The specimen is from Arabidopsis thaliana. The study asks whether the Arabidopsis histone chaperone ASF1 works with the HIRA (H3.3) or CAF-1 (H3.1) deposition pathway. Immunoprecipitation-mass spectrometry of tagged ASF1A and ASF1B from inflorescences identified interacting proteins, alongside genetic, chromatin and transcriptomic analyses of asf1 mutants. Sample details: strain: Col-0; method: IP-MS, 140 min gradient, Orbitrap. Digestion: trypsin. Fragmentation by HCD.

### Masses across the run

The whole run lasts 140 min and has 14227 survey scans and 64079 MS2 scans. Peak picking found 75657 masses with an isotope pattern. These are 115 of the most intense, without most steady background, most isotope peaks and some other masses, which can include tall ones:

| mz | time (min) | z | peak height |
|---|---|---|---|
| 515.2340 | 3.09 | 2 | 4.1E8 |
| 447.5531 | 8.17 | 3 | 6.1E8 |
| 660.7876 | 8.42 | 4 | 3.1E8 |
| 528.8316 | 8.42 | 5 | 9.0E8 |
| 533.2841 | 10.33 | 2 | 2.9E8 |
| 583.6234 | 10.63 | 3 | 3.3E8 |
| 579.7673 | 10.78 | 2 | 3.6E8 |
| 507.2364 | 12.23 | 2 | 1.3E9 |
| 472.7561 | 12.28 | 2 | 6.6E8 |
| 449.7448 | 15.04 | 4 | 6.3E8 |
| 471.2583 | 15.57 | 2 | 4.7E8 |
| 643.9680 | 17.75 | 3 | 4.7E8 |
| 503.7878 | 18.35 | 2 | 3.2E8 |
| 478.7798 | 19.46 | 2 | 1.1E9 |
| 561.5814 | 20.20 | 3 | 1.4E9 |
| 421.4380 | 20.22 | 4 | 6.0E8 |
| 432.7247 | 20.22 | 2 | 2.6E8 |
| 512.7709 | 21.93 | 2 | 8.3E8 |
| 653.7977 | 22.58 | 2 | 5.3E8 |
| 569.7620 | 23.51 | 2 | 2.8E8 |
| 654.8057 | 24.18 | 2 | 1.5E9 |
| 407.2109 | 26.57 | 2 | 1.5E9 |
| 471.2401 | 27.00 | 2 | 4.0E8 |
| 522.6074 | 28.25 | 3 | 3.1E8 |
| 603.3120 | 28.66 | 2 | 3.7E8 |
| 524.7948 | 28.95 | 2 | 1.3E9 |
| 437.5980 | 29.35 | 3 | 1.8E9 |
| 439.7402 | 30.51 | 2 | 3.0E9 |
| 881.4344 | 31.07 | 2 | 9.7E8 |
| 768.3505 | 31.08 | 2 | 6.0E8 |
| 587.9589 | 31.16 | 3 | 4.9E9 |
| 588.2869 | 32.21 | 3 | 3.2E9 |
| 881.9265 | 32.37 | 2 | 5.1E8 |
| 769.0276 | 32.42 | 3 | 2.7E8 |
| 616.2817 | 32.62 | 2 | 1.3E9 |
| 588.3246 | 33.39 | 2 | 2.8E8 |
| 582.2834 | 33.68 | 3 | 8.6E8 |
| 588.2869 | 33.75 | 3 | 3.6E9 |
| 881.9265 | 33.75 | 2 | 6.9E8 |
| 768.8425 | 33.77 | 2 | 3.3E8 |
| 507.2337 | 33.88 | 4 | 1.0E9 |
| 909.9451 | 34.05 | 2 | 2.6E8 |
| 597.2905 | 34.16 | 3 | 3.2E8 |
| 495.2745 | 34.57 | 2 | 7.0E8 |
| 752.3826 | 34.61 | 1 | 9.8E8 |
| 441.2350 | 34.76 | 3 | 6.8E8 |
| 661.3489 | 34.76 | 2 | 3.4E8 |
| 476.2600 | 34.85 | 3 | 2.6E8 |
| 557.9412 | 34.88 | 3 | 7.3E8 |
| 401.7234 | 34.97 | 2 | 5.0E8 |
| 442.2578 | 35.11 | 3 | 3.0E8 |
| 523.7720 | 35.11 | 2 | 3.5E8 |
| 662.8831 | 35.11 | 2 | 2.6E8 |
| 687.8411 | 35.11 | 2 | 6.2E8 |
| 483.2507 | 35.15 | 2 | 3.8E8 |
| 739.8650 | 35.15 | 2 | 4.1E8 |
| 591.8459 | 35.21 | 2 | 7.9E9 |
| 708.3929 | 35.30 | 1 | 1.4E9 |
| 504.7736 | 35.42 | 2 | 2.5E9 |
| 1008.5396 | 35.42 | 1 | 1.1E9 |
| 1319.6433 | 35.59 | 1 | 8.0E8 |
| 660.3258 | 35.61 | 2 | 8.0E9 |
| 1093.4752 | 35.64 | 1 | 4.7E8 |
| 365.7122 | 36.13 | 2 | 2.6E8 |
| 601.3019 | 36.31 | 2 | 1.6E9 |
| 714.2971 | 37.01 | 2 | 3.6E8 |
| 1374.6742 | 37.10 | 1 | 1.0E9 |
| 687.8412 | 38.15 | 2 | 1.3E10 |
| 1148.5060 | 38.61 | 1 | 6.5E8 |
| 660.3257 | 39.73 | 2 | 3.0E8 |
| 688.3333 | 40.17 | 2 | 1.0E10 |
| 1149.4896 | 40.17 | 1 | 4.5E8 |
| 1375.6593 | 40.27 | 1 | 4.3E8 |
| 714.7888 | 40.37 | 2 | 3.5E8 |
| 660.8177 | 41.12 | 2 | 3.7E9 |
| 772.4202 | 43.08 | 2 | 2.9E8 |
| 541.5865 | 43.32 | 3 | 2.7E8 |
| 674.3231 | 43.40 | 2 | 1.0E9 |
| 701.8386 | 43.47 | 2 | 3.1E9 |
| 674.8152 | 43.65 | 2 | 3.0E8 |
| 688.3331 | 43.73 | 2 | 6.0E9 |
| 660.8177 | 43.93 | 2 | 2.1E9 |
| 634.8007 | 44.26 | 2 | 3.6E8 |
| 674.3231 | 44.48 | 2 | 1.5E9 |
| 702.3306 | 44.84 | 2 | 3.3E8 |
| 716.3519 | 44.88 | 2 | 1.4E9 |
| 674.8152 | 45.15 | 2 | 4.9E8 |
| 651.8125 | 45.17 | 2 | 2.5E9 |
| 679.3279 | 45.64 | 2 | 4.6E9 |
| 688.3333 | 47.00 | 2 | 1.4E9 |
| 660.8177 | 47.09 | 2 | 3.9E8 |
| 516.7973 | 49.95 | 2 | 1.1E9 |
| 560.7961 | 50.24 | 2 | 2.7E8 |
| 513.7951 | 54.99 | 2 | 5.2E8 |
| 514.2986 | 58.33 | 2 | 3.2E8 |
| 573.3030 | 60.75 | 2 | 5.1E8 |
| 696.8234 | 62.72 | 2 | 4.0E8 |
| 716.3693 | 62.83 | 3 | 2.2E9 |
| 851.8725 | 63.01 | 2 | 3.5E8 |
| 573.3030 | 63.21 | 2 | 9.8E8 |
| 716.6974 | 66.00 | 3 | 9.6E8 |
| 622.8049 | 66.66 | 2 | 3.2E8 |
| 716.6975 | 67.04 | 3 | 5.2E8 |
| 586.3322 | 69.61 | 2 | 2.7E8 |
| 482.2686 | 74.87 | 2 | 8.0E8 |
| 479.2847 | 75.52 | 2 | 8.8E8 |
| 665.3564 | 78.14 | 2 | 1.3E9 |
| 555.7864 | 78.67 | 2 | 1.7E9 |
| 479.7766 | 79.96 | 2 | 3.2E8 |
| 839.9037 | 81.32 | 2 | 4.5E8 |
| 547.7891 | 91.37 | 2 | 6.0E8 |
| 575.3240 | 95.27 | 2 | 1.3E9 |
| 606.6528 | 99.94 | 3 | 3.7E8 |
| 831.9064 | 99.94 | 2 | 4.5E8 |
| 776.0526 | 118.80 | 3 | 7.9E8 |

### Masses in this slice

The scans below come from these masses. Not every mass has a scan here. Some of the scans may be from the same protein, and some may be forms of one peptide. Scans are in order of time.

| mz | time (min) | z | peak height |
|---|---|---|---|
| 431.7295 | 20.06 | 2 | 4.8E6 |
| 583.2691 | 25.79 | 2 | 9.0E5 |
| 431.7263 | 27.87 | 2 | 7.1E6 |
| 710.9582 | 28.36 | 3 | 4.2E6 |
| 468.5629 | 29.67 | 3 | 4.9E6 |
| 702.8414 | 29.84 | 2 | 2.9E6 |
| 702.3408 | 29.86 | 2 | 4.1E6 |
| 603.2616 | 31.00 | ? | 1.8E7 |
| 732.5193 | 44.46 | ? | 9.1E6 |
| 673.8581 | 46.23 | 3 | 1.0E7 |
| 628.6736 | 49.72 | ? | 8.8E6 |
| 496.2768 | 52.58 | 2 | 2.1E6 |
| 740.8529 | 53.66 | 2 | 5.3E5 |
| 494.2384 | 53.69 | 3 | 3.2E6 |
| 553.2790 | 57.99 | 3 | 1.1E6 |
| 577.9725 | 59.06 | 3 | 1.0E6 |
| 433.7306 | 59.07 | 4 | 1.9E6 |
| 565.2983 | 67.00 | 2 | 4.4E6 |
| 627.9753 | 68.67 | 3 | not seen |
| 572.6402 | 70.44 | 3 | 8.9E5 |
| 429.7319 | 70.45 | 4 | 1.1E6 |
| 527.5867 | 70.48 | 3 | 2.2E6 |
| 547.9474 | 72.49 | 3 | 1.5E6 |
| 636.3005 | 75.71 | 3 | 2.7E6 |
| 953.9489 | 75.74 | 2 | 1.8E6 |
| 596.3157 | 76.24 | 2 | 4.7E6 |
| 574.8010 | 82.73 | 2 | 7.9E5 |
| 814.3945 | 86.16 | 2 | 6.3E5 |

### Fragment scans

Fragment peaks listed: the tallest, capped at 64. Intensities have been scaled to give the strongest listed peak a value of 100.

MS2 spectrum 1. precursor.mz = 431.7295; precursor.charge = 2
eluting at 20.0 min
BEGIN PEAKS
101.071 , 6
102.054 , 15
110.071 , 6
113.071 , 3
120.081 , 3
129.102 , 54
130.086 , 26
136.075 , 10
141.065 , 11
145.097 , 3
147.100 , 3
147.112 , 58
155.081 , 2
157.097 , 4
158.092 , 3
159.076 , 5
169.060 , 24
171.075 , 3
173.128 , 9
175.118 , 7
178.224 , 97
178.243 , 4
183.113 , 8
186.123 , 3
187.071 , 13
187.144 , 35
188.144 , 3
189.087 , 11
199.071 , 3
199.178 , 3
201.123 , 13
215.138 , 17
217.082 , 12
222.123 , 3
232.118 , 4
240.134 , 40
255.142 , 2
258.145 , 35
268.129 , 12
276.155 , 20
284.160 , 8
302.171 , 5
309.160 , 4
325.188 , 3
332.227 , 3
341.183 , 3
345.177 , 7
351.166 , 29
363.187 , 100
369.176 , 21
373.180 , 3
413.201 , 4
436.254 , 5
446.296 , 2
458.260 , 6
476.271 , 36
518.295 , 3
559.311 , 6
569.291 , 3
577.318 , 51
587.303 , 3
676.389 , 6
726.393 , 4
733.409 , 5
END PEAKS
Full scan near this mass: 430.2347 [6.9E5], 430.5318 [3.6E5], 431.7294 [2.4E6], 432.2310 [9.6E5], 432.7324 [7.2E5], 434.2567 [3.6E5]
Peaks accounted for:
- 147.112: y1
- 276.155: y2
- 363.187: y3
- 476.271: y4
- 577.318: y5
- 676.389: y6
- 733.409: y7
- 187.071: b2
- 587.303: b6
- 129.102: y1-H2O
- 130.086: y1-NH3
- 345.177: y3-H2O
- 458.260: y4-H2O
- 559.311: y5-H2O
- 169.060: b2-H2O
- 268.129: b3-H2O
- 369.176: b4-H2O
- 569.291: b6-H2O
- 102.054: a1
- 159.076: a2
- 258.145: a3
- 157.097: internal GV
- 173.128: internal VT-CO
- 183.113: internal VT-H2O
- 187.144: internal TL-CO
- 189.087: internal SE-CO
- 199.071: internal SE-H2O
- 201.123: internal VT
- 215.138: internal TL
- 217.082: internal SE
- 284.160: internal TLS-H2O
- 302.171: internal TLS
- 188.144: internal TL-CO M+1
Assignment: EGVTLSEK
How sure: high, 99%
Could also be: nothing close

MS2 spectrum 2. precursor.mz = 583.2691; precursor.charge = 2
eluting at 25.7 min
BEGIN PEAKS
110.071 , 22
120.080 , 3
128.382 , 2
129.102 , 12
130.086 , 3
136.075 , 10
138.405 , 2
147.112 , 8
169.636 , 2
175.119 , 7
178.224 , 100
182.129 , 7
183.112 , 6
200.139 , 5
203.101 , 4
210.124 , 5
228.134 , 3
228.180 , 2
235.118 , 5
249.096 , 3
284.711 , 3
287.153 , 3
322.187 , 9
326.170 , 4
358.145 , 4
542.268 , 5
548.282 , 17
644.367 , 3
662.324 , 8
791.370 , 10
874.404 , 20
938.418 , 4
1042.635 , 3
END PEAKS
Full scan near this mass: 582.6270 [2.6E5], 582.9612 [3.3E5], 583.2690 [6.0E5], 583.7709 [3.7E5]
Peaks accounted for:
- 175.119: y1
- 322.187: y2
- 548.282: y4
- 662.324: y5
- 791.370: y6
- 228.134: b2
- 874.404: y7-CH4SO
- 210.124: b2-H2O
- 358.145: b3-NH3
- 200.139: a2
- 120.080: imm F
Assignment: QVM(+15.99)ENPEFR
How sure: high, 99%
Could also be: nothing close

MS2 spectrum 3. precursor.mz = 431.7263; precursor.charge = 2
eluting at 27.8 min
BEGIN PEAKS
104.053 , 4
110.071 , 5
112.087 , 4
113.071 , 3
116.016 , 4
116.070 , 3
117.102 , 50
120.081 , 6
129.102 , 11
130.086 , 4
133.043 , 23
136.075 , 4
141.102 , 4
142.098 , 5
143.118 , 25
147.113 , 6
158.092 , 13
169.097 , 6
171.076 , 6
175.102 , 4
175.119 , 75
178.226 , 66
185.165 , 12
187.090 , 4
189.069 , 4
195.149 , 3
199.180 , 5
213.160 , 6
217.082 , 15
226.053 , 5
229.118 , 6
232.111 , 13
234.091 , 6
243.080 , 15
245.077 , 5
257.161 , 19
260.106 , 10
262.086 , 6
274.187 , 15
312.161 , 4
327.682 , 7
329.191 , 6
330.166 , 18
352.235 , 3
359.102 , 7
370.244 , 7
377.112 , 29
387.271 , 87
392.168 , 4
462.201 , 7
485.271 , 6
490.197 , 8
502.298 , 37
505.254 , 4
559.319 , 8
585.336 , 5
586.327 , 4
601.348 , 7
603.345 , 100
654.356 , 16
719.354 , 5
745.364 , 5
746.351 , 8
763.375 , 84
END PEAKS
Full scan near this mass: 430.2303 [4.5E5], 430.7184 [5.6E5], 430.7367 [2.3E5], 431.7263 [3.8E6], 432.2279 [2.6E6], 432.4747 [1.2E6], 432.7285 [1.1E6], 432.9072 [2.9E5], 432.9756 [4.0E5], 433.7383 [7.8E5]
Peaks accounted for:
- 175.119: y1
- 274.187: y2
- 387.271: y3
- 502.298: y4
- 603.345: y5
- 763.375: y6
- 260.106: b2
- 158.092: y1-NH3
- 257.161: y2-NH3
- 370.244: y3-NH3
- 485.271: y4-NH3
- 585.336: y5-H2O
- 745.364: y6-H2O
- 746.351: y6-NH3
- 232.111: a2
- 185.165: internal LV-CO
- 213.160: internal LV
- 217.082: internal TD
- 229.118: internal DL
- 234.091: internal C(+57.02)T-CO
- 262.086: internal C(+57.02)T
- 330.166: internal TDL
- 359.102: internal C(+57.02)TD-H2O
- 377.112: internal C(+57.02)TD
- 490.197: internal C(+57.02)TDL
- 112.087: imm R-NH3
- 133.043: imm C(cam)
Assignment: VC(+57.02)TDLVR
How sure: high, 99%
Could also be: nothing close

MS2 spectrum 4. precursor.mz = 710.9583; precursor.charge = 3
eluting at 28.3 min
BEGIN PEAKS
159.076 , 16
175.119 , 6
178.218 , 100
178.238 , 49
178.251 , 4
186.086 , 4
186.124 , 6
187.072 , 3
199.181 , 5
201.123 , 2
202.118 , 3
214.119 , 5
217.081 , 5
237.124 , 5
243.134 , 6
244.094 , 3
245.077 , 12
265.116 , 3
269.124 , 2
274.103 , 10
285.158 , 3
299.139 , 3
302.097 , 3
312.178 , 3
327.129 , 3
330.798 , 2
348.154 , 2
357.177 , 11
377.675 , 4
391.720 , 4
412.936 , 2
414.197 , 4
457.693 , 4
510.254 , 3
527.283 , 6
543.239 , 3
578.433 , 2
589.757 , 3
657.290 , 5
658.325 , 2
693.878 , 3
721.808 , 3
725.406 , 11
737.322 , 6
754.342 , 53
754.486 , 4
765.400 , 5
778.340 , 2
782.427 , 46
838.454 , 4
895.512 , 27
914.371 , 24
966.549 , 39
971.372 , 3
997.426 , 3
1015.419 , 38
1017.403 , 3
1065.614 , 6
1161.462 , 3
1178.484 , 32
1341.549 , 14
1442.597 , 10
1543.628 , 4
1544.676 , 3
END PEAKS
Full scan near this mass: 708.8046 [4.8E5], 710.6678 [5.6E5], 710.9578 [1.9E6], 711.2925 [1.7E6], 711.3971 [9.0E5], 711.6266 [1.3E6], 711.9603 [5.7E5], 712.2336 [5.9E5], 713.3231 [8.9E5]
Peaks accounted for:
- 175.119: y1
- 312.178: y2
- 543.239: y4
- 657.290: y5
- 754.342: y6
- 377.675: y6 2+
- 914.371: y7
- 457.693: y7 2+
- 1015.419: y8
- 1178.484: y9
- 1341.549: y10
- 1442.597: y11
- 721.808: y11 2+
- 1543.628: y12
- 159.076: b2
- 274.103: b3
- 737.322: y6-NH3
- 1161.462: y9-NH3
- 302.097: internal DEG
Assignment: SADEGQTTYYTC(+57.02)PNC(+57.02)AHR
How sure: high, 99%
Could also be: nothing close

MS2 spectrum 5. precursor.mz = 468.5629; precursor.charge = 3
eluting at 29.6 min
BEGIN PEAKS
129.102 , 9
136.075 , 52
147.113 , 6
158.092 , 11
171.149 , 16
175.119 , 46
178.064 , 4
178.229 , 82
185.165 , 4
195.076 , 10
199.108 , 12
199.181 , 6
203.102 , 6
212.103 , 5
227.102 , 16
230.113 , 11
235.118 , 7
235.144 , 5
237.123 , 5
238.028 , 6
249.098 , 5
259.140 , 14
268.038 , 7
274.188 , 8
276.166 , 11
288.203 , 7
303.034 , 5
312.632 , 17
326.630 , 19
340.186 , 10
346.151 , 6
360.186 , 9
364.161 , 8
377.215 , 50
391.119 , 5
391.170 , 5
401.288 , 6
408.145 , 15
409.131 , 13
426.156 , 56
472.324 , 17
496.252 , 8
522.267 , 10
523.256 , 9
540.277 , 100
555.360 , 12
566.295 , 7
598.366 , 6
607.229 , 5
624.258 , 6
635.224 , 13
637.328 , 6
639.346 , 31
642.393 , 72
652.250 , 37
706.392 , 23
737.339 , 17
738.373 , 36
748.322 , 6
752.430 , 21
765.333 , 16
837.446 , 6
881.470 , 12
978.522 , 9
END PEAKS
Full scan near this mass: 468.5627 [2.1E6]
Peaks accounted for:
- 175.119: y1
- 276.166: y2
- 377.215: y3
- 540.277: y4
- 639.346: y5
- 752.430: y6
- 881.470: y7
- 978.522: y8
- 426.156: b3
- 652.250: b5
- 326.630: b5 2+
- 765.333: b6
- 158.092: y1-NH3
- 259.140: y2-NH3
- 360.186: y3-NH3
- 522.267: y4-H2O
- 523.256: y4-NH3
- 408.145: b3-H2O
- 409.131: b3-NH3
- 635.224: b5-NH3
- 624.258: a5
- 737.339: a6
- 199.108: internal PE-CO
- 203.102: internal TT
- 227.102: internal PE
- 235.118: internal HP
- 340.186: internal PEL
- 346.151: internal HPE-H2O
- 364.161: internal HPE
- 136.075: imm Y
Assignment: C(+57.02)QHPELVYTTR
How sure: high, 99%
Could also be: nothing close

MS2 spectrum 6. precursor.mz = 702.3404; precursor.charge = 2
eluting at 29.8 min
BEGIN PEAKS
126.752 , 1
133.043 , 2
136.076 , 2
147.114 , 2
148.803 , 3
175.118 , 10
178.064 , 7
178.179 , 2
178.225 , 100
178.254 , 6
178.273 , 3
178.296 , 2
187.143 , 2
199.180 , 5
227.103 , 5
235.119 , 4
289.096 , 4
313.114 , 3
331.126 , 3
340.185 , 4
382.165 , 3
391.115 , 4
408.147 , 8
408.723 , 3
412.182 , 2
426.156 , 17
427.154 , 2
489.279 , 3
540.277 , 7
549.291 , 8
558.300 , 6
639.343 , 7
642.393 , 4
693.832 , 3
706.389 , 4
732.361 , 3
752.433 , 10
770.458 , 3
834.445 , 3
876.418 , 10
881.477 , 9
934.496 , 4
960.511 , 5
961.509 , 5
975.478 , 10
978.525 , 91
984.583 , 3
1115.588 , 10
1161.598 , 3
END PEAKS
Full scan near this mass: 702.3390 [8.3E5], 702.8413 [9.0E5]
The same neutral mass as scan 5, at another charge and at about the same time. The peaks in common include that scan's b3, y1, y4, y5, y6, y7 and y8.
Peaks accounted for:
- 175.118: y1
- 540.277: y4
- 639.343: y5
- 752.433: y6
- 881.477: y7
- 978.525: y8
- 1115.588: y9
- 558.300: y9 2+
- 289.096: b2
- 426.156: b3
- 960.511: y8-H2O
- 961.509: y8-NH3
- 549.291: y9-H2O 2+
- 408.147: b3-H2O
- 133.043: a1
- 693.832: prec-NH3 2+
- 227.103: internal PE
- 235.119: internal HP
- 340.185: internal PEL
- 136.076: imm Y
Assignment: C(+57.02)QHPELVYTTR
How sure: high, 99%
Could also be: nothing close

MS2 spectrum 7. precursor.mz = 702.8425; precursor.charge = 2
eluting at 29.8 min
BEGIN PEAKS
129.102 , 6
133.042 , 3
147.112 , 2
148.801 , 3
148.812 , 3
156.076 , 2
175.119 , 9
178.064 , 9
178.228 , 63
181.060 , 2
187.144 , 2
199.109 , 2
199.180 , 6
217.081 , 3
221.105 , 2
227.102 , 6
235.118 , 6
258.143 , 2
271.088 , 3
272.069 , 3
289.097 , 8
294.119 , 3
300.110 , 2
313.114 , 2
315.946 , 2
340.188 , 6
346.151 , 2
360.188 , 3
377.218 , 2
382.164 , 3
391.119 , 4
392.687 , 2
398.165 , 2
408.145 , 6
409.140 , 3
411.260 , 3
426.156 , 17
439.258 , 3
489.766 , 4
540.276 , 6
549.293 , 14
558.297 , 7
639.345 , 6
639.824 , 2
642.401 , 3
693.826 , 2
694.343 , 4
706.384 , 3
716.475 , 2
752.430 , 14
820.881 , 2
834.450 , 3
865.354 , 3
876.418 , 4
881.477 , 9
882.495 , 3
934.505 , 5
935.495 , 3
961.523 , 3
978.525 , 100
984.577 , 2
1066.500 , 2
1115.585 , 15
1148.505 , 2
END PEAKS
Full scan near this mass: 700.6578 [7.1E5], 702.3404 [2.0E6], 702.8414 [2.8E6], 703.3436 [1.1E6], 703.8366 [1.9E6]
Peaks accounted for:
- 175.119: y1
- 377.218: y3
- 540.276: y4
- 639.345: y5
- 752.430: y6
- 881.477: y7
- 978.525: y8
- 489.766: y8 2+
- 1115.585: y9
- 558.297: y9 2+
- 289.097: b2
- 426.156: b3
- 360.188: y3-NH3
- 549.293: y9-H2O 2+
- 271.088: b2-H2O
- 272.069: b2-NH3
- 408.145: b3-H2O
- 133.042: a1
- 398.165: a3
- 693.826: prec-NH3 2+
- 199.109: internal PE-CO
- 227.102: internal PE
- 235.118: internal HP
- 340.188: internal PEL
- 439.258: internal PELV
Assignment: C(+57.02)QHPELVYTTR via the M+1 peak
How sure: high, 99%
Could also be: nothing close

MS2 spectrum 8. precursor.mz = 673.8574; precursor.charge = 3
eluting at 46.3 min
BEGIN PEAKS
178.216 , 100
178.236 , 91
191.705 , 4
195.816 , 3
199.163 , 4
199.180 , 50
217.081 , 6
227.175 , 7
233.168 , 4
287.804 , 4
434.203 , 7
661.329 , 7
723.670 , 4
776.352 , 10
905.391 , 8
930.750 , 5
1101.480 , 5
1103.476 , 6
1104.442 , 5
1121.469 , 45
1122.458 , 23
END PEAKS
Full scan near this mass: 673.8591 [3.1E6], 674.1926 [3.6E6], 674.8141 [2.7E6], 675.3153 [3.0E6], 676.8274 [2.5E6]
Peaks accounted for: no ion series assigned
Assignment: unidentified

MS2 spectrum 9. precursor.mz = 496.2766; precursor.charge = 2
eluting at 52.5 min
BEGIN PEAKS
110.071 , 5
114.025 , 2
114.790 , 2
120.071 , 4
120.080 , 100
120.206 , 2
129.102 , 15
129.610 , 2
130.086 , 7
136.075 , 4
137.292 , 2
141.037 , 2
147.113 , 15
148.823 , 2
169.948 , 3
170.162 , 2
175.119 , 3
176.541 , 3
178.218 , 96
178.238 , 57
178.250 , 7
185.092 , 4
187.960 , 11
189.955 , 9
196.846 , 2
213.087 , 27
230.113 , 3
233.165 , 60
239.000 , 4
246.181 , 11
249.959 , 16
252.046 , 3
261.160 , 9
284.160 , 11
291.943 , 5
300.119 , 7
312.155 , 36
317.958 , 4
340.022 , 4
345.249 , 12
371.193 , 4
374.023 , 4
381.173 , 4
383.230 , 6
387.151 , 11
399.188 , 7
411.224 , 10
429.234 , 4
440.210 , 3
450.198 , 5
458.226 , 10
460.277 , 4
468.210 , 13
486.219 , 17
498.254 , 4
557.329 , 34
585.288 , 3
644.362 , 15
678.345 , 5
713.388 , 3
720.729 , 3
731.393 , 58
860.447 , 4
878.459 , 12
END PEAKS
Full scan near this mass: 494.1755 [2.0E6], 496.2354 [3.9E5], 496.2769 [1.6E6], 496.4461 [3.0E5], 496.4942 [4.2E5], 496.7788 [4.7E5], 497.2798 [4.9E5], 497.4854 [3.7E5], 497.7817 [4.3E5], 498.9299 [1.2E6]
Peaks accounted for:
- 147.113: y1
- 246.181: y2
- 345.249: y3
- 460.277: y4
- 557.329: y5
- 644.362: y6
- 731.393: y7
- 878.459: y8
- 261.160: b2
- 129.102: y1-H2O
- 130.086: y1-NH3
- 713.388: y7-H2O
- 860.447: y8-H2O
- 233.165: a2
- 185.092: internal SP
- 213.087: internal PD
- 300.119: internal SPD
- 312.155: internal PDV
- 387.151: internal SSPD
- 399.188: internal SPDV
- 411.224: internal PDVV
- 120.080: imm F
Assignment: LFSSPDVVK
How sure: high, 99%
Could also be: nothing close

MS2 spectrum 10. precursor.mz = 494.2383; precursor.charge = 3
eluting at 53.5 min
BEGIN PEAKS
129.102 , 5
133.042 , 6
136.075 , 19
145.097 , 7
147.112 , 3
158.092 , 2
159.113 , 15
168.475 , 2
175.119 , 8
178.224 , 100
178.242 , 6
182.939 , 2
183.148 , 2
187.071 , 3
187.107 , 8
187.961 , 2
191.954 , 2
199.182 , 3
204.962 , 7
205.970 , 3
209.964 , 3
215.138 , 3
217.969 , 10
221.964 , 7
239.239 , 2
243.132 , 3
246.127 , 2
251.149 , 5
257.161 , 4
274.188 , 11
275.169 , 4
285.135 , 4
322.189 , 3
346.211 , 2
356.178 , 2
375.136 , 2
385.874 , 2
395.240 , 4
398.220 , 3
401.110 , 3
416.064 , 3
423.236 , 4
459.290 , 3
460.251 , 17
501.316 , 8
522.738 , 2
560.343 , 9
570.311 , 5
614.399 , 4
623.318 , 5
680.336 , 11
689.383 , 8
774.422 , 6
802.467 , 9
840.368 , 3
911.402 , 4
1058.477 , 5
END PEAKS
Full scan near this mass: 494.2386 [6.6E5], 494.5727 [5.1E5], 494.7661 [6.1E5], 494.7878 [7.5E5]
Peaks accounted for:
- 175.119: y1
- 274.188: y2
- 460.251: y4
- 623.318: y5
- 680.336: y6
- 840.368: y7
- 911.402: y8
- 1058.477: y9
- 423.236: b4
- 158.092: y1-NH3
- 257.161: y2-NH3
- 145.097: a2
- 395.240: a4
- 322.189: internal ALH
- 398.220: internal LHF
- 133.042: imm C(cam)
- 136.075: imm Y
Assignment: TALHFAC(+57.02)GYGEVR
How sure: high, 99%
Could also be: nothing close

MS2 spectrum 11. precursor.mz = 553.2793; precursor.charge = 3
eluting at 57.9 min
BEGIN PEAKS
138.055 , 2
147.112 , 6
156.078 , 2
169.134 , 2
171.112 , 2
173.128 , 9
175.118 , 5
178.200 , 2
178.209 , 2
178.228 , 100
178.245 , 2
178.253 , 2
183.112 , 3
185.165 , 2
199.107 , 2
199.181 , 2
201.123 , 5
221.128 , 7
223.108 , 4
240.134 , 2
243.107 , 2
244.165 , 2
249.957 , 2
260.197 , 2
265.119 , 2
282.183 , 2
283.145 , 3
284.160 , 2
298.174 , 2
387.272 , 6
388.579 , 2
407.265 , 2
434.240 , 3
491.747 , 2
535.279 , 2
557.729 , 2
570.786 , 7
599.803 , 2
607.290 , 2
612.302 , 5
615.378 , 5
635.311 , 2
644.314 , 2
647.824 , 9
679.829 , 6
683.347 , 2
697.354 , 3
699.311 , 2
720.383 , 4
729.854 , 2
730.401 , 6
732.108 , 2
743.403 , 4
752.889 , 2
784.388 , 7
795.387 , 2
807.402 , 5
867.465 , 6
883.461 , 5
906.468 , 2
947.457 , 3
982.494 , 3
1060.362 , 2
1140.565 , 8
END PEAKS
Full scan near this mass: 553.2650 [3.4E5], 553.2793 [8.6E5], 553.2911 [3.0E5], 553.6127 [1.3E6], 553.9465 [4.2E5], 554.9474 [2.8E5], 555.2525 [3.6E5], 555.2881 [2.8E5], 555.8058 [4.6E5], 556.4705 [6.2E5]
Peaks accounted for:
- 175.118: y1
- 387.272: y3
- 615.378: y5
- 730.401: y6
- 867.465: y7
- 434.240: y7 2+
- 982.494: y8
- 491.747: y8 2+
- 1140.565: y10
- 570.786: y10 2+
- 644.314: y11 2+
- 679.829: y12 2+
- 201.123: b2
- 612.302: y11-CH4SO 2+
- 647.824: y12-CH4SO 2+
- 183.112: b2-H2O
- 282.183: b3-H2O
- 173.128: a2
Assignment: VTVAM(+15.99)GTDHDLDLVR
How sure: high, 99%
Could also be: nothing close

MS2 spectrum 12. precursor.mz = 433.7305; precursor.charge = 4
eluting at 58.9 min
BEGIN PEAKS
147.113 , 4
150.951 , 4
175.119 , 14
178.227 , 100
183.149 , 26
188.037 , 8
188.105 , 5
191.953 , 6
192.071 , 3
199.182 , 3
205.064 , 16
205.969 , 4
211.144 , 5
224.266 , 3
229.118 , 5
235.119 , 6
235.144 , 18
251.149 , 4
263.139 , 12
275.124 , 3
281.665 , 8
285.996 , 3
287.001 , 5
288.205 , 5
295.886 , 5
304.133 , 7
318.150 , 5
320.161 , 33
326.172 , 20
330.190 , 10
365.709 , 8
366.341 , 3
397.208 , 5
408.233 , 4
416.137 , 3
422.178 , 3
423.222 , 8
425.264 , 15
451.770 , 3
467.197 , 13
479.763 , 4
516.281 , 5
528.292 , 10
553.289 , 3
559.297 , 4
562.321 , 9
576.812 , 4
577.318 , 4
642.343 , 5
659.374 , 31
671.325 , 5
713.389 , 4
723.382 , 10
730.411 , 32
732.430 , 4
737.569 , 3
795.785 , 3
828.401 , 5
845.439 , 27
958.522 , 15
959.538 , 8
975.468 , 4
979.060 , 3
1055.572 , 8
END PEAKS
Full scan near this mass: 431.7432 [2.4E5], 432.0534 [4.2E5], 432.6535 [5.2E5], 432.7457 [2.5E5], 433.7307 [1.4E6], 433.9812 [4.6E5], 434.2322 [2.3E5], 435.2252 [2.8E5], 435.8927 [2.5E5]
Peaks accounted for:
- 175.119: y1
- 288.205: y2
- 425.264: y3
- 562.321: y4
- 281.665: y4 2+
- 659.374: y5
- 330.190: y5 2+
- 730.411: y6
- 365.709: y6 2+
- 845.439: y7
- 423.222: y7 2+
- 958.522: y8
- 479.763: y8 2+
- 1055.572: y9
- 528.292: y9 2+
- 576.812: y10 2+
- 263.139: b2
- 320.161: b3
- 467.197: b4
- 408.233: y3-NH3
- 642.343: y5-NH3
- 713.389: y6-NH3
- 516.281: b5-CH4SO
- 235.144: a2
- 183.149: internal LP-CO
- 205.064: internal GM(+15.99)
- 211.144: internal LP
- 229.118: internal LD
- 235.119: internal PH
- 251.149: internal HL
- 275.124: internal HH
- 304.133: internal VGM(+15.99)
- 318.150: internal GM(+15.99)L
- 326.172: internal PLD
- 397.208: internal PLDA
- 577.318: y10 2+ M+1
Assignment: YVGM(+15.99)LPPLDAPHHLR
How sure: high, 99%
Could also be: nothing close

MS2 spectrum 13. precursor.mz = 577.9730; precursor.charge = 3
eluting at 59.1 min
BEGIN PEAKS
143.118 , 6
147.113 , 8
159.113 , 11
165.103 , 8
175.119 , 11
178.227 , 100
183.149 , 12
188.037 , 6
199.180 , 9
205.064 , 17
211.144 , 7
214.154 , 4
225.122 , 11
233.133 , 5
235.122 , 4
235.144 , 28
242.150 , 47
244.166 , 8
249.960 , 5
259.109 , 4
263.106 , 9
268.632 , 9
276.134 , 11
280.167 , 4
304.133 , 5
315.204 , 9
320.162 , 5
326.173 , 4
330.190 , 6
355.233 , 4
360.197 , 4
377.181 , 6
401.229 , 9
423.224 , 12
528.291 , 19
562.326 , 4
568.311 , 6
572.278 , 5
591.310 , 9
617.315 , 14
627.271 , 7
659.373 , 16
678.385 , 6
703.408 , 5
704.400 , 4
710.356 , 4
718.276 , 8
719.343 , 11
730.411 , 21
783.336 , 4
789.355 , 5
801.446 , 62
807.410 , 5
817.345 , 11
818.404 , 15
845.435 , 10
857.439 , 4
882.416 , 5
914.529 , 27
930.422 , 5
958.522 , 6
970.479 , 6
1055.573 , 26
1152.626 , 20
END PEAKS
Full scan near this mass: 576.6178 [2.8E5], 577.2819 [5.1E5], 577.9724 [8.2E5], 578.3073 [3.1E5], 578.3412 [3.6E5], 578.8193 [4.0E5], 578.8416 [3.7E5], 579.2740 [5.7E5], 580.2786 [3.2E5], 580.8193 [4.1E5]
The same neutral mass as scan 12, at another charge and at about the same time. The peaks in common include scan 12's y5, y5 2+, y6, y7, y7 2+, y8, y9 and y9 2+.
Peaks accounted for:
- 175.119: y1
- 562.326: y4
- 659.373: y5
- 330.190: y5 2+
- 730.411: y6
- 845.435: y7
- 423.224: y7 2+
- 958.522: y8
- 1055.573: y9
- 528.291: y9 2+
- 1152.626: y10
- 320.162: b3
- 235.144: a2
- 304.133: internal VGM(+15.99)
- 326.173: internal PLD
- 591.310: internal PPLDAP
Assignment: YVGM(+15.99)LPPLDAPHHLR
How sure: high, 99%
Could also be: nothing close

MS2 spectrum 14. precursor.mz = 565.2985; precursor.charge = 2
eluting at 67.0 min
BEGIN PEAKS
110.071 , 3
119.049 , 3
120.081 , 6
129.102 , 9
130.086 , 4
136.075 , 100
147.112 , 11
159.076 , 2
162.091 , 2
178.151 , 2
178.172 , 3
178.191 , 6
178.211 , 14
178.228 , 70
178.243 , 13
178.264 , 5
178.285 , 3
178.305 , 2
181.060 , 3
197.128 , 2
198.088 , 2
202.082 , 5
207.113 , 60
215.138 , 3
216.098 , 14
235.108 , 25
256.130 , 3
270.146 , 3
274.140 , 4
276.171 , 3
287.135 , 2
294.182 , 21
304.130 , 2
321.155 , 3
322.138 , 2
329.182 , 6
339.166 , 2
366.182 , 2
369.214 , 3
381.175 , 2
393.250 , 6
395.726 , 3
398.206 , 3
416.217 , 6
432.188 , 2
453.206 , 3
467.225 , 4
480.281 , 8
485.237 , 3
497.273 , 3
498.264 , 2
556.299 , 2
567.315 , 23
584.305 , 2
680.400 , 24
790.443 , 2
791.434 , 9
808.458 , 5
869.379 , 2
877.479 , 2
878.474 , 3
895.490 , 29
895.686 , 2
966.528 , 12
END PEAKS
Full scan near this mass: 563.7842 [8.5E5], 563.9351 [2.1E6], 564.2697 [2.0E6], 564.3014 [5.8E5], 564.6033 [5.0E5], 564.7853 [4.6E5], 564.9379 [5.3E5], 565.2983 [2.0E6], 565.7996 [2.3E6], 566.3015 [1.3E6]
Peaks accounted for:
- 147.112: y1
- 294.182: y2
- 393.250: y3
- 480.281: y4
- 567.315: y5
- 680.400: y6
- 808.458: y7
- 895.490: y8
- 966.528: y9
- 235.108: b2
- 322.138: b3
- 129.102: y1-H2O
- 130.086: y1-NH3
- 276.171: y2-H2O
- 790.443: y7-H2O
- 791.434: y7-NH3
- 395.726: y7-H2O 2+
- 877.479: y8-H2O
- 304.130: b3-H2O
- 432.188: b4-H2O
- 207.113: a2
- 556.299: prec-H2O 2+
- 159.076: internal AS
- 198.088: internal SQ-H2O
- 216.098: internal SQ
- 256.130: internal SSV-H2O
- 274.140: internal SSV
- 287.135: internal ASQ
- 329.182: internal SQL
- 416.217: internal SQLS
- 120.081: imm F
- 136.075: imm Y
Assignment: YASQLSSVFK
How sure: high, 99%
Could also be: nothing close

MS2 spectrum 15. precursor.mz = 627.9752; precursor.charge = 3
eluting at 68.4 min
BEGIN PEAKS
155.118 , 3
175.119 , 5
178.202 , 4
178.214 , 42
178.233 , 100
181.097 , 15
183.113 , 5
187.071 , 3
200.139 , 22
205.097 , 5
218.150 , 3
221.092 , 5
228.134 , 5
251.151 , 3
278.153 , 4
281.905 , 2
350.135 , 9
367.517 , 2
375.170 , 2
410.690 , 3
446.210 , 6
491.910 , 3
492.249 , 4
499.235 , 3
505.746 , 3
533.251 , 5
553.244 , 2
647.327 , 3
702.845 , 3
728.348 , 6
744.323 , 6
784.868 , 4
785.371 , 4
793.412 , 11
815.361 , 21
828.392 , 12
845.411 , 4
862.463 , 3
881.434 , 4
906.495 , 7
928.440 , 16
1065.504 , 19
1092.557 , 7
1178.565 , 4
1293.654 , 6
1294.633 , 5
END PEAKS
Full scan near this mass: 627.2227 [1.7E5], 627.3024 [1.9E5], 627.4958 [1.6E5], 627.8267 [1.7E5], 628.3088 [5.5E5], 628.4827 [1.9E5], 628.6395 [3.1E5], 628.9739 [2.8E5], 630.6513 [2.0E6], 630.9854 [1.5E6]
Peaks accounted for: no ion series assigned
Assignment: no peptide assigned

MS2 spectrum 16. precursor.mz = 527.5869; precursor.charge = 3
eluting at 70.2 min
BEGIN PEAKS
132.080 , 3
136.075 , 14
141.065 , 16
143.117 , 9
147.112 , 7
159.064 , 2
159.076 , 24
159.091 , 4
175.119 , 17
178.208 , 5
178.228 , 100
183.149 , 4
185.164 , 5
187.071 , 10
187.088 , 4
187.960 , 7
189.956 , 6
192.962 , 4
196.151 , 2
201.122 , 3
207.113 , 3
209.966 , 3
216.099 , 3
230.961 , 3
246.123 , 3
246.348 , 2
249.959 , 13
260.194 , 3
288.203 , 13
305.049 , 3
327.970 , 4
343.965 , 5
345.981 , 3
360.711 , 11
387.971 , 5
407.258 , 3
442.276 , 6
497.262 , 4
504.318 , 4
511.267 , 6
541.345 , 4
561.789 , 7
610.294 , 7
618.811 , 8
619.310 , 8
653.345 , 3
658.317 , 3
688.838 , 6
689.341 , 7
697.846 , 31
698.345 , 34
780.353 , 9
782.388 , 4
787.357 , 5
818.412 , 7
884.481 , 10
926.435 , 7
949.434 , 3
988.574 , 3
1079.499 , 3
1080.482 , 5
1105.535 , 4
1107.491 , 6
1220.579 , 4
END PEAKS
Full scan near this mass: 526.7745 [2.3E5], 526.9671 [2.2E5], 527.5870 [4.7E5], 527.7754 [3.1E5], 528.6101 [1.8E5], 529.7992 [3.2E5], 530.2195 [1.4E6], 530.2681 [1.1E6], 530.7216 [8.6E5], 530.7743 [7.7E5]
Peaks accounted for:
- 175.119: y1
- 288.203: y2
- 360.711: y5 2+
- 511.267: y7 2+
- 561.789: y8 2+
- 618.811: y9 2+
- 697.846: y11 2+
- 187.071: b2
- 818.412: y6-NH3
- 1105.535: y8-NH3
- 610.294: y9-NH3 2+
- 688.838: y11-H2O 2+
- 159.076: a2
- 216.099: a3
- 159.091: imm W
- 619.310: y9 2+ M+1
- 689.341: y11-H2O 2+ M+1
- 698.345: y11 2+ M+1
Assignment: GEGTNTWDRFELR
How sure: high, 99%
Could also be: nothing close

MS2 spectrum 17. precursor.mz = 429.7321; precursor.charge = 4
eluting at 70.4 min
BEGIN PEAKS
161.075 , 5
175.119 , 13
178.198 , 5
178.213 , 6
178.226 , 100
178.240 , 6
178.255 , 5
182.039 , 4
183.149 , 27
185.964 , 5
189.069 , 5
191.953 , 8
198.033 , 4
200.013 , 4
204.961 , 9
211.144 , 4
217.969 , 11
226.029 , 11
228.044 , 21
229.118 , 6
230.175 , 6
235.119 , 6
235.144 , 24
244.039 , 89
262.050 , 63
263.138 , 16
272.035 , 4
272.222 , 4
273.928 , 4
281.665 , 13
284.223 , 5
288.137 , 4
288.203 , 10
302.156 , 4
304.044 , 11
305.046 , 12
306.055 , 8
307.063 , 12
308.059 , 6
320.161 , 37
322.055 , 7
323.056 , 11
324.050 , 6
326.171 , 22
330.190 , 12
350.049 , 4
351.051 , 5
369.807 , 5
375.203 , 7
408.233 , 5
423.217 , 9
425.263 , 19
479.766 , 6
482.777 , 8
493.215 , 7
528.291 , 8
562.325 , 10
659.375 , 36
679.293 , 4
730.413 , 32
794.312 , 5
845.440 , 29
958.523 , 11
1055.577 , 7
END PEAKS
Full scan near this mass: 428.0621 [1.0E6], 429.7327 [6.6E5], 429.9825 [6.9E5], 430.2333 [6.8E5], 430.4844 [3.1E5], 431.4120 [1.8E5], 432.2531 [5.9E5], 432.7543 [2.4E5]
Compared with scan 12, this peptide measures about 15.99 Da lighter. Recurring here: scan 12's y5, y5 2+, y6, y7, y8, y8 2+, y9 and y9 2+.
Peaks accounted for:
- 175.119: y1
- 288.203: y2
- 425.263: y3
- 562.325: y4
- 281.665: y4 2+
- 659.375: y5
- 330.190: y5 2+
- 730.413: y6
- 845.440: y7
- 958.523: y8
- 479.766: y8 2+
- 1055.577: y9
- 528.291: y9 2+
- 263.138: b2
- 320.161: b3
- 408.233: y3-NH3
- 235.144: a2
- 288.137: internal VGM
- 302.156: internal GML
- 326.171: internal PLD
Assignment: YVGMLPPLDAPHHLR
How sure: high, 99%
Could also be: nothing close

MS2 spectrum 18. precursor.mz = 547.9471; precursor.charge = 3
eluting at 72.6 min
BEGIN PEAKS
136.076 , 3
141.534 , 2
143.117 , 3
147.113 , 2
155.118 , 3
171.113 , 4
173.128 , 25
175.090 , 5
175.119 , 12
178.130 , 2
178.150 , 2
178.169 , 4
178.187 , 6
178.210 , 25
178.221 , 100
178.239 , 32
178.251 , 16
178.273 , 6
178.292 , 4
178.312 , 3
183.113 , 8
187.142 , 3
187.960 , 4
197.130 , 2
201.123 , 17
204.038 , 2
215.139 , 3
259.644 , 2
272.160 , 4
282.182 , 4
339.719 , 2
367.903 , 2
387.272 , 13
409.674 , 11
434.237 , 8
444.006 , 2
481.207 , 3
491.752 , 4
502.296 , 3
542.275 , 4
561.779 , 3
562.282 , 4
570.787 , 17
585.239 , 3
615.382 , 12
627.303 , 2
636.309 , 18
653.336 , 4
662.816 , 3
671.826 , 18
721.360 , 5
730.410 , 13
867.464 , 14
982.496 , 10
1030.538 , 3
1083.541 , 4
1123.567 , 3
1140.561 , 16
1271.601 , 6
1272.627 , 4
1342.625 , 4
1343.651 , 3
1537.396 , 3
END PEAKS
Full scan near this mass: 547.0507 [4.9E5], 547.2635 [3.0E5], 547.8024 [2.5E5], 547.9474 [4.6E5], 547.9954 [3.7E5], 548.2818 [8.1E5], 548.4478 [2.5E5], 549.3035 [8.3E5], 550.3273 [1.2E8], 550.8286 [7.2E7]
Compared with scan 11, this peptide measures about 16.00 Da lighter. Shared peaks include that scan's y5, y6, y7, y7 2+, y8, y8 2+, y10 and y10 2+. Moved by the same mass, divided by the ion's charge: scan 11's y11 2+ to 636.309, y12 2+ to 671.826.
Peaks accounted for:
- 175.119: y1
- 387.272: y3
- 502.296: y4
- 615.382: y5
- 730.410: y6
- 867.464: y7
- 434.237: y7 2+
- 982.496: y8
- 491.752: y8 2+
- 1083.541: y9
- 542.275: y9 2+
- 1140.561: y10
- 570.787: y10 2+
- 1271.601: y11
- 636.309: y11 2+
- 1342.625: y12
- 671.826: y12 2+
- 721.360: y13 2+
- 201.123: b2
- 561.779: y10-H2O 2+
- 627.303: y11-H2O 2+
- 662.816: y12-H2O 2+
- 183.113: b2-H2O
- 282.182: b3-H2O
- 173.128: a2
- 143.117: internal VA-CO
- 171.113: internal VA
- 272.160: internal TVA
- 481.207: internal DHDL
- 562.282: y10-H2O 2+ M+1
Assignment: VTVAMGTDHDLDLVR
How sure: high, 99%
Could also be: nothing close

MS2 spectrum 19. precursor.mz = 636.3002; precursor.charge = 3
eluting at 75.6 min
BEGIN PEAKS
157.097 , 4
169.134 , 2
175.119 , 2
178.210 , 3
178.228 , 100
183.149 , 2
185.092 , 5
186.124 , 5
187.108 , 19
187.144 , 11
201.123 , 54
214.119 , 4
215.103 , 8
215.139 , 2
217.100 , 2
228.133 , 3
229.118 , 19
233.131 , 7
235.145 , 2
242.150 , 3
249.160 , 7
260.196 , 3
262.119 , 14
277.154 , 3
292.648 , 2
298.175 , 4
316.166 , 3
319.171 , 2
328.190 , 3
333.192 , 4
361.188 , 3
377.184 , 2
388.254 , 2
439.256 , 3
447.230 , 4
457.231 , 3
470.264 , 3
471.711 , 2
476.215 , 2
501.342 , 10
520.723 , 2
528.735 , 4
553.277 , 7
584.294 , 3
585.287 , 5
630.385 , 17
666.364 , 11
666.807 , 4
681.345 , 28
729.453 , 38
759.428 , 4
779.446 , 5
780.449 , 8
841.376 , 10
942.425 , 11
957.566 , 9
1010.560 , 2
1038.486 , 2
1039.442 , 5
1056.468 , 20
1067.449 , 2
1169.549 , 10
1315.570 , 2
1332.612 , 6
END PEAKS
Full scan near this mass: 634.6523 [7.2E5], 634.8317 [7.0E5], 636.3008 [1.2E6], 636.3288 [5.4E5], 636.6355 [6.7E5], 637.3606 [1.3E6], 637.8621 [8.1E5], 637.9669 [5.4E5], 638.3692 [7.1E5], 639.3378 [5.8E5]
Peaks accounted for:
- 175.119: y1
- 319.171: y3
- 447.230: y4
- 584.294: y5
- 292.648: y5 2+
- 681.345: y6
- 841.376: y7
- 942.425: y8
- 471.711: y8 2+
- 1056.468: y9
- 528.735: y9 2+
- 1169.549: y10
- 585.287: y10 2+
- 1332.612: y11
- 666.807: y11 2+
- 215.103: b2
- 476.215: b4
- 1039.442: y9-NH3
- 1315.570: y11-NH3
- 187.108: a2
- 361.188: internal VFN
- 377.184: internal NVY
Assignment: DVFNVYLNTC(+57.02)PHQGSR
How sure: high, 99%
Could also be: nothing close

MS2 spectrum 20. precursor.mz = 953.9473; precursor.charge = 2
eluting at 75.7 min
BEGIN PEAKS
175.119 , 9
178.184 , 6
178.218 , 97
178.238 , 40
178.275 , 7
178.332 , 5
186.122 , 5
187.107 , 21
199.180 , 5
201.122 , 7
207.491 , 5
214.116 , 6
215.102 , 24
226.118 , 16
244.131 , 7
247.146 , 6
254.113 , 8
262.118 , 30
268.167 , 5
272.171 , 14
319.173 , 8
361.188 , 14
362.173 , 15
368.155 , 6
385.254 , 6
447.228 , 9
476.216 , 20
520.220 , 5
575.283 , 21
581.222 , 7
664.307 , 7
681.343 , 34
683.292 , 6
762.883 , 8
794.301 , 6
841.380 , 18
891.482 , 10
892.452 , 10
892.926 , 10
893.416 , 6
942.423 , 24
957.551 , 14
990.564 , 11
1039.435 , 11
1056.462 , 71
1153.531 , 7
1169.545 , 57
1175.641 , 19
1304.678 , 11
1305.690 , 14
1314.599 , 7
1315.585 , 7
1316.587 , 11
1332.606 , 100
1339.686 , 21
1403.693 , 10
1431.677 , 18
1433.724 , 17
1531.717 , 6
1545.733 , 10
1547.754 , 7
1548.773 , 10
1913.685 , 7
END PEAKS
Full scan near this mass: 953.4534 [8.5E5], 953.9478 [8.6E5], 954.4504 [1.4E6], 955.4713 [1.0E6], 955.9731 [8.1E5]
Same neutral mass as scan 19, in a different charge state and at about the same time. Shared peaks include scan 19's y3, y4, y6, y7, y8, y9, y10 and y11.
Peaks accounted for:
- 175.119: y1
- 319.173: y3
- 447.228: y4
- 681.343: y6
- 841.380: y7
- 942.423: y8
- 1056.462: y9
- 1169.545: y10
- 1332.606: y11
- 1431.677: y12
- 1545.733: y13
- 215.102: b2
- 362.173: b3
- 476.216: b4
- 575.283: b5
- 664.307: y6-NH3
- 1039.435: y9-NH3
- 520.220: y9-NH3 2+
- 1314.599: y11-H2O
- 1315.585: y11-NH3
- 187.107: a2
- 247.146: internal VF
- 262.118: internal FN
- 361.188: internal VFN
- 1316.587: y11-NH3 M+1
Assignment: DVFNVYLNTC(+57.02)PHQGSR
How sure: high, 99%
Could also be: nothing close

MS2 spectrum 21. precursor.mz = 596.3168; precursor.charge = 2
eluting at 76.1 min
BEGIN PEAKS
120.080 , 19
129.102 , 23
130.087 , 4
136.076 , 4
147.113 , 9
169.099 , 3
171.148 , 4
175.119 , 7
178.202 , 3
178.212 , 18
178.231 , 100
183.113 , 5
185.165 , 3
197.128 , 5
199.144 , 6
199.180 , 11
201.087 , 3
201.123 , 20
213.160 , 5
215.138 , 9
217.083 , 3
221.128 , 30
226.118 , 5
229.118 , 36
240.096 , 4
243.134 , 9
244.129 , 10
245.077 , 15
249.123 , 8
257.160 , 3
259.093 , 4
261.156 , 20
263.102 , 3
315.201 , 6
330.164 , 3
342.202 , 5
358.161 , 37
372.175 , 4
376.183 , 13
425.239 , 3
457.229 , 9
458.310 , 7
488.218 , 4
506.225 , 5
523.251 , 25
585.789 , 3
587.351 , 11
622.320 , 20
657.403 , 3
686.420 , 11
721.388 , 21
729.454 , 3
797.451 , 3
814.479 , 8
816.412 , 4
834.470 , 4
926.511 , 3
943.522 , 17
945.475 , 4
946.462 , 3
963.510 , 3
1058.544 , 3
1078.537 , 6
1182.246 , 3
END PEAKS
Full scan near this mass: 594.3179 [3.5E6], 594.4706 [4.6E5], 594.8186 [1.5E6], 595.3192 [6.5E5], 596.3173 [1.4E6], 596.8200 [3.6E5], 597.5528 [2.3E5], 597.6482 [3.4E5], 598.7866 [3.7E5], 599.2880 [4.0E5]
Peaks accounted for:
- 147.113: y1
- 261.156: y2
- 376.183: y3
- 523.251: y4
- 622.320: y5
- 721.388: y6
- 834.470: y7
- 963.510: y8
- 1078.537: y9
- 229.118: b2
- 358.161: b3
- 129.102: y1-H2O
- 130.087: y1-NH3
- 244.129: y2-NH3
- 506.225: y4-NH3
- 201.123: a2
- 330.164: a3
- 342.202: internal EIV
- 457.229: internal DEIV
- 120.080: imm F
Assignment: IDEIVVFDNK
How sure: high, 99%
Could also be: nothing close

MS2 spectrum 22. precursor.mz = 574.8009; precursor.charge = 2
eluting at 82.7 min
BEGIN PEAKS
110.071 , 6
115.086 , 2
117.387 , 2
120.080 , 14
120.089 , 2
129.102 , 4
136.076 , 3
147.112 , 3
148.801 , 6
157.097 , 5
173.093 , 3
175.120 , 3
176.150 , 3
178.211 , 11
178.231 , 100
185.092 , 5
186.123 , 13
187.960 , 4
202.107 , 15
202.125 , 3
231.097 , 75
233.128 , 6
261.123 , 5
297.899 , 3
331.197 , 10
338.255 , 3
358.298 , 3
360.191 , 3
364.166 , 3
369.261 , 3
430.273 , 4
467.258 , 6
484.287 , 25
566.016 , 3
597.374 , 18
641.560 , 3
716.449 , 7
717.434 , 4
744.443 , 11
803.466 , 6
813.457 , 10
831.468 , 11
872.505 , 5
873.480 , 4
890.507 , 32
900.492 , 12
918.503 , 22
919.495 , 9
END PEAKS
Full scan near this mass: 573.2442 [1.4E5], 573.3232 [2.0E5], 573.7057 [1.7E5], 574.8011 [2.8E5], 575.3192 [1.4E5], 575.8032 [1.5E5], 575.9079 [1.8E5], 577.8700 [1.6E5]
Peaks accounted for:
- 231.097: y2
- 369.261: b3
- 484.287: b4
- 597.374: b5
- 744.443: b6
- 831.468: b7
- 918.503: b8
- 467.258: b4-NH3
- 813.457: b7-H2O
- 900.492: b8-H2O
- 716.449: a6
- 890.507: a8
- 157.097: internal SP-CO
- 185.092: internal SP
- 120.080: imm F
Assignment: RVIDLFSSPD
How sure: high, 99%
Could also be: nothing close

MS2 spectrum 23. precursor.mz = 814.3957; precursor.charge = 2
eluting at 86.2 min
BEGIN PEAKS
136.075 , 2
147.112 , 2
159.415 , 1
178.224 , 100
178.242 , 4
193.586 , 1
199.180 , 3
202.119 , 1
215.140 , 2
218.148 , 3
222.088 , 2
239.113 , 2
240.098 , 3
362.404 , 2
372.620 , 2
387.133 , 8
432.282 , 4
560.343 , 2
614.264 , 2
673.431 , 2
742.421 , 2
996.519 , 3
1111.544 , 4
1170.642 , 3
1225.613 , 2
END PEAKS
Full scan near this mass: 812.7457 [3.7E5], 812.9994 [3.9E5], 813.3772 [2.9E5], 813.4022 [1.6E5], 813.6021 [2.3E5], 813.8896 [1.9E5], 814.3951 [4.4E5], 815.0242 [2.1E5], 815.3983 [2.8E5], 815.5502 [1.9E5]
Peaks accounted for:
- 147.112: y1
- 218.148: y2
- 432.282: y4
- 560.343: y5
- 673.431: y6
- 996.519: y8
- 1111.544: y9
- 239.113: b2-H2O
- 240.098: b2-NH3
- 387.133: b3-NH3
- 614.264: b5-H2O
- 136.075: imm Y
Assignment: QQM(+15.99)IDC(+57.02)YIQTLAK
How sure: high, 99%
Could also be: nothing close

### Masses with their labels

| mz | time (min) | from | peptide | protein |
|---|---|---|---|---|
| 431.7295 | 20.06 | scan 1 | EGVTLSEK | hypothetical protein (A0A7G2FF39) |
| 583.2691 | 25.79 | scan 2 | QVM(+15.99)ENPEFR | AKR2B |
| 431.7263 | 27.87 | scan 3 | VC(+57.02)TDLVR | RPS20A (or a close relative) |
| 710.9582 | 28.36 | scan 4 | SADEGQTTYYTC(+57.02)PNC(+57.02)AHR | hypothetical protein (A0A7G2EQI7) |
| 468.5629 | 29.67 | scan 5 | C(+57.02)QHPELVYTTR | hypothetical protein (A0A7G2EQI7) |
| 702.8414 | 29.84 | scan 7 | C(+57.02)QHPELVYTTR via the M+1 peak | hypothetical protein (A0A7G2EQI7) |
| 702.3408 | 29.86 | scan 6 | C(+57.02)QHPELVYTTR | hypothetical protein (A0A7G2EQI7) |
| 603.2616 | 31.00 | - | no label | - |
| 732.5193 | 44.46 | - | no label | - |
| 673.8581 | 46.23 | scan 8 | no label | - |
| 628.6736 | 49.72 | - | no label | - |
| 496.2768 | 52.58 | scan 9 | LFSSPDVVK | RPS20A (or a close relative) |
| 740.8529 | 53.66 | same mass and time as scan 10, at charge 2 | TALHFAC(+57.02)GYGEVR | AKR2B |
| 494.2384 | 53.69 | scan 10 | TALHFAC(+57.02)GYGEVR | AKR2B |
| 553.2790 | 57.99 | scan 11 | VTVAM(+15.99)GTDHDLDLVR | hypothetical protein (A0A7G2FF39) |
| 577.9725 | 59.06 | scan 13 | YVGM(+15.99)LPPLDAPHHLR | hypothetical protein (A0A7G2FF39) |
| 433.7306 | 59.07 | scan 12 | YVGM(+15.99)LPPLDAPHHLR | hypothetical protein (A0A7G2FF39) |
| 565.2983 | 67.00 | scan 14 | YASQLSSVFK | hypothetical protein (A0A7G2FF39) |
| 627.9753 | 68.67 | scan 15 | no label | - |
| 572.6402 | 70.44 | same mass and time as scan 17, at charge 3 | YVGMLPPLDAPHHLR | hypothetical protein (A0A7G2FF39) |
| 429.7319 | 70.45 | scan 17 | YVGMLPPLDAPHHLR | hypothetical protein (A0A7G2FF39) |
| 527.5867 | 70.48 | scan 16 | GEGTNTWDRFELR | RPS20A (or a close relative) |
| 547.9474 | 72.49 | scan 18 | VTVAMGTDHDLDLVR | hypothetical protein (A0A7G2FF39) |
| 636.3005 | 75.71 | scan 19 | DVFNVYLNTC(+57.02)PHQGSR | hypothetical protein (A0A7G2FF39) |
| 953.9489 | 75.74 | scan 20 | DVFNVYLNTC(+57.02)PHQGSR | hypothetical protein (A0A7G2FF39) |
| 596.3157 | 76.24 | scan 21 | IDEIVVFDNK | hypothetical protein (A0A7G2FF39) |
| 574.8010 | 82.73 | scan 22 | RVIDLFSSPD | RPS20A (or a close relative) |
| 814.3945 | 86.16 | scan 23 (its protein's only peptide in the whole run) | QQM(+15.99)IDC(+57.02)YIQTLAK | MORF2 (rests on one peptide) |

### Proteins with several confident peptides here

- Scans 1, 11, 12, 13, 14, 17, 18, 19, 20 and 21: 6 peptides of hypothetical protein (AT9943_LOCUS19557, A0A7G2FF39). These scans cover residues 166-175, 224-238, 247-254, 283-297, 319-328 and 389-404 of its 430 residues.
- Scans 2 and 10: 2 peptides of Ankyrin repeat domain-containing protein 2B (AKR2B, Q29Q26). These scans cover residues 112-120 and 255-267 of its 344 residues.
- Scans 3, 9, 16 and 22: 4 peptides of Small ribosomal subunit protein uS10z/uS10x (RPS20A, P49200). These scans cover residues 40-46, 76-88 and 92-104 of its 124 residues. Each could also come from a close relative.
- Scans 4, 5, 6 and 7: 2 peptides of hypothetical protein (AT9943_LOCUS12062, A0A7G2EQI7). These scans cover residues 84-94 and 98-115 of its 326 residues.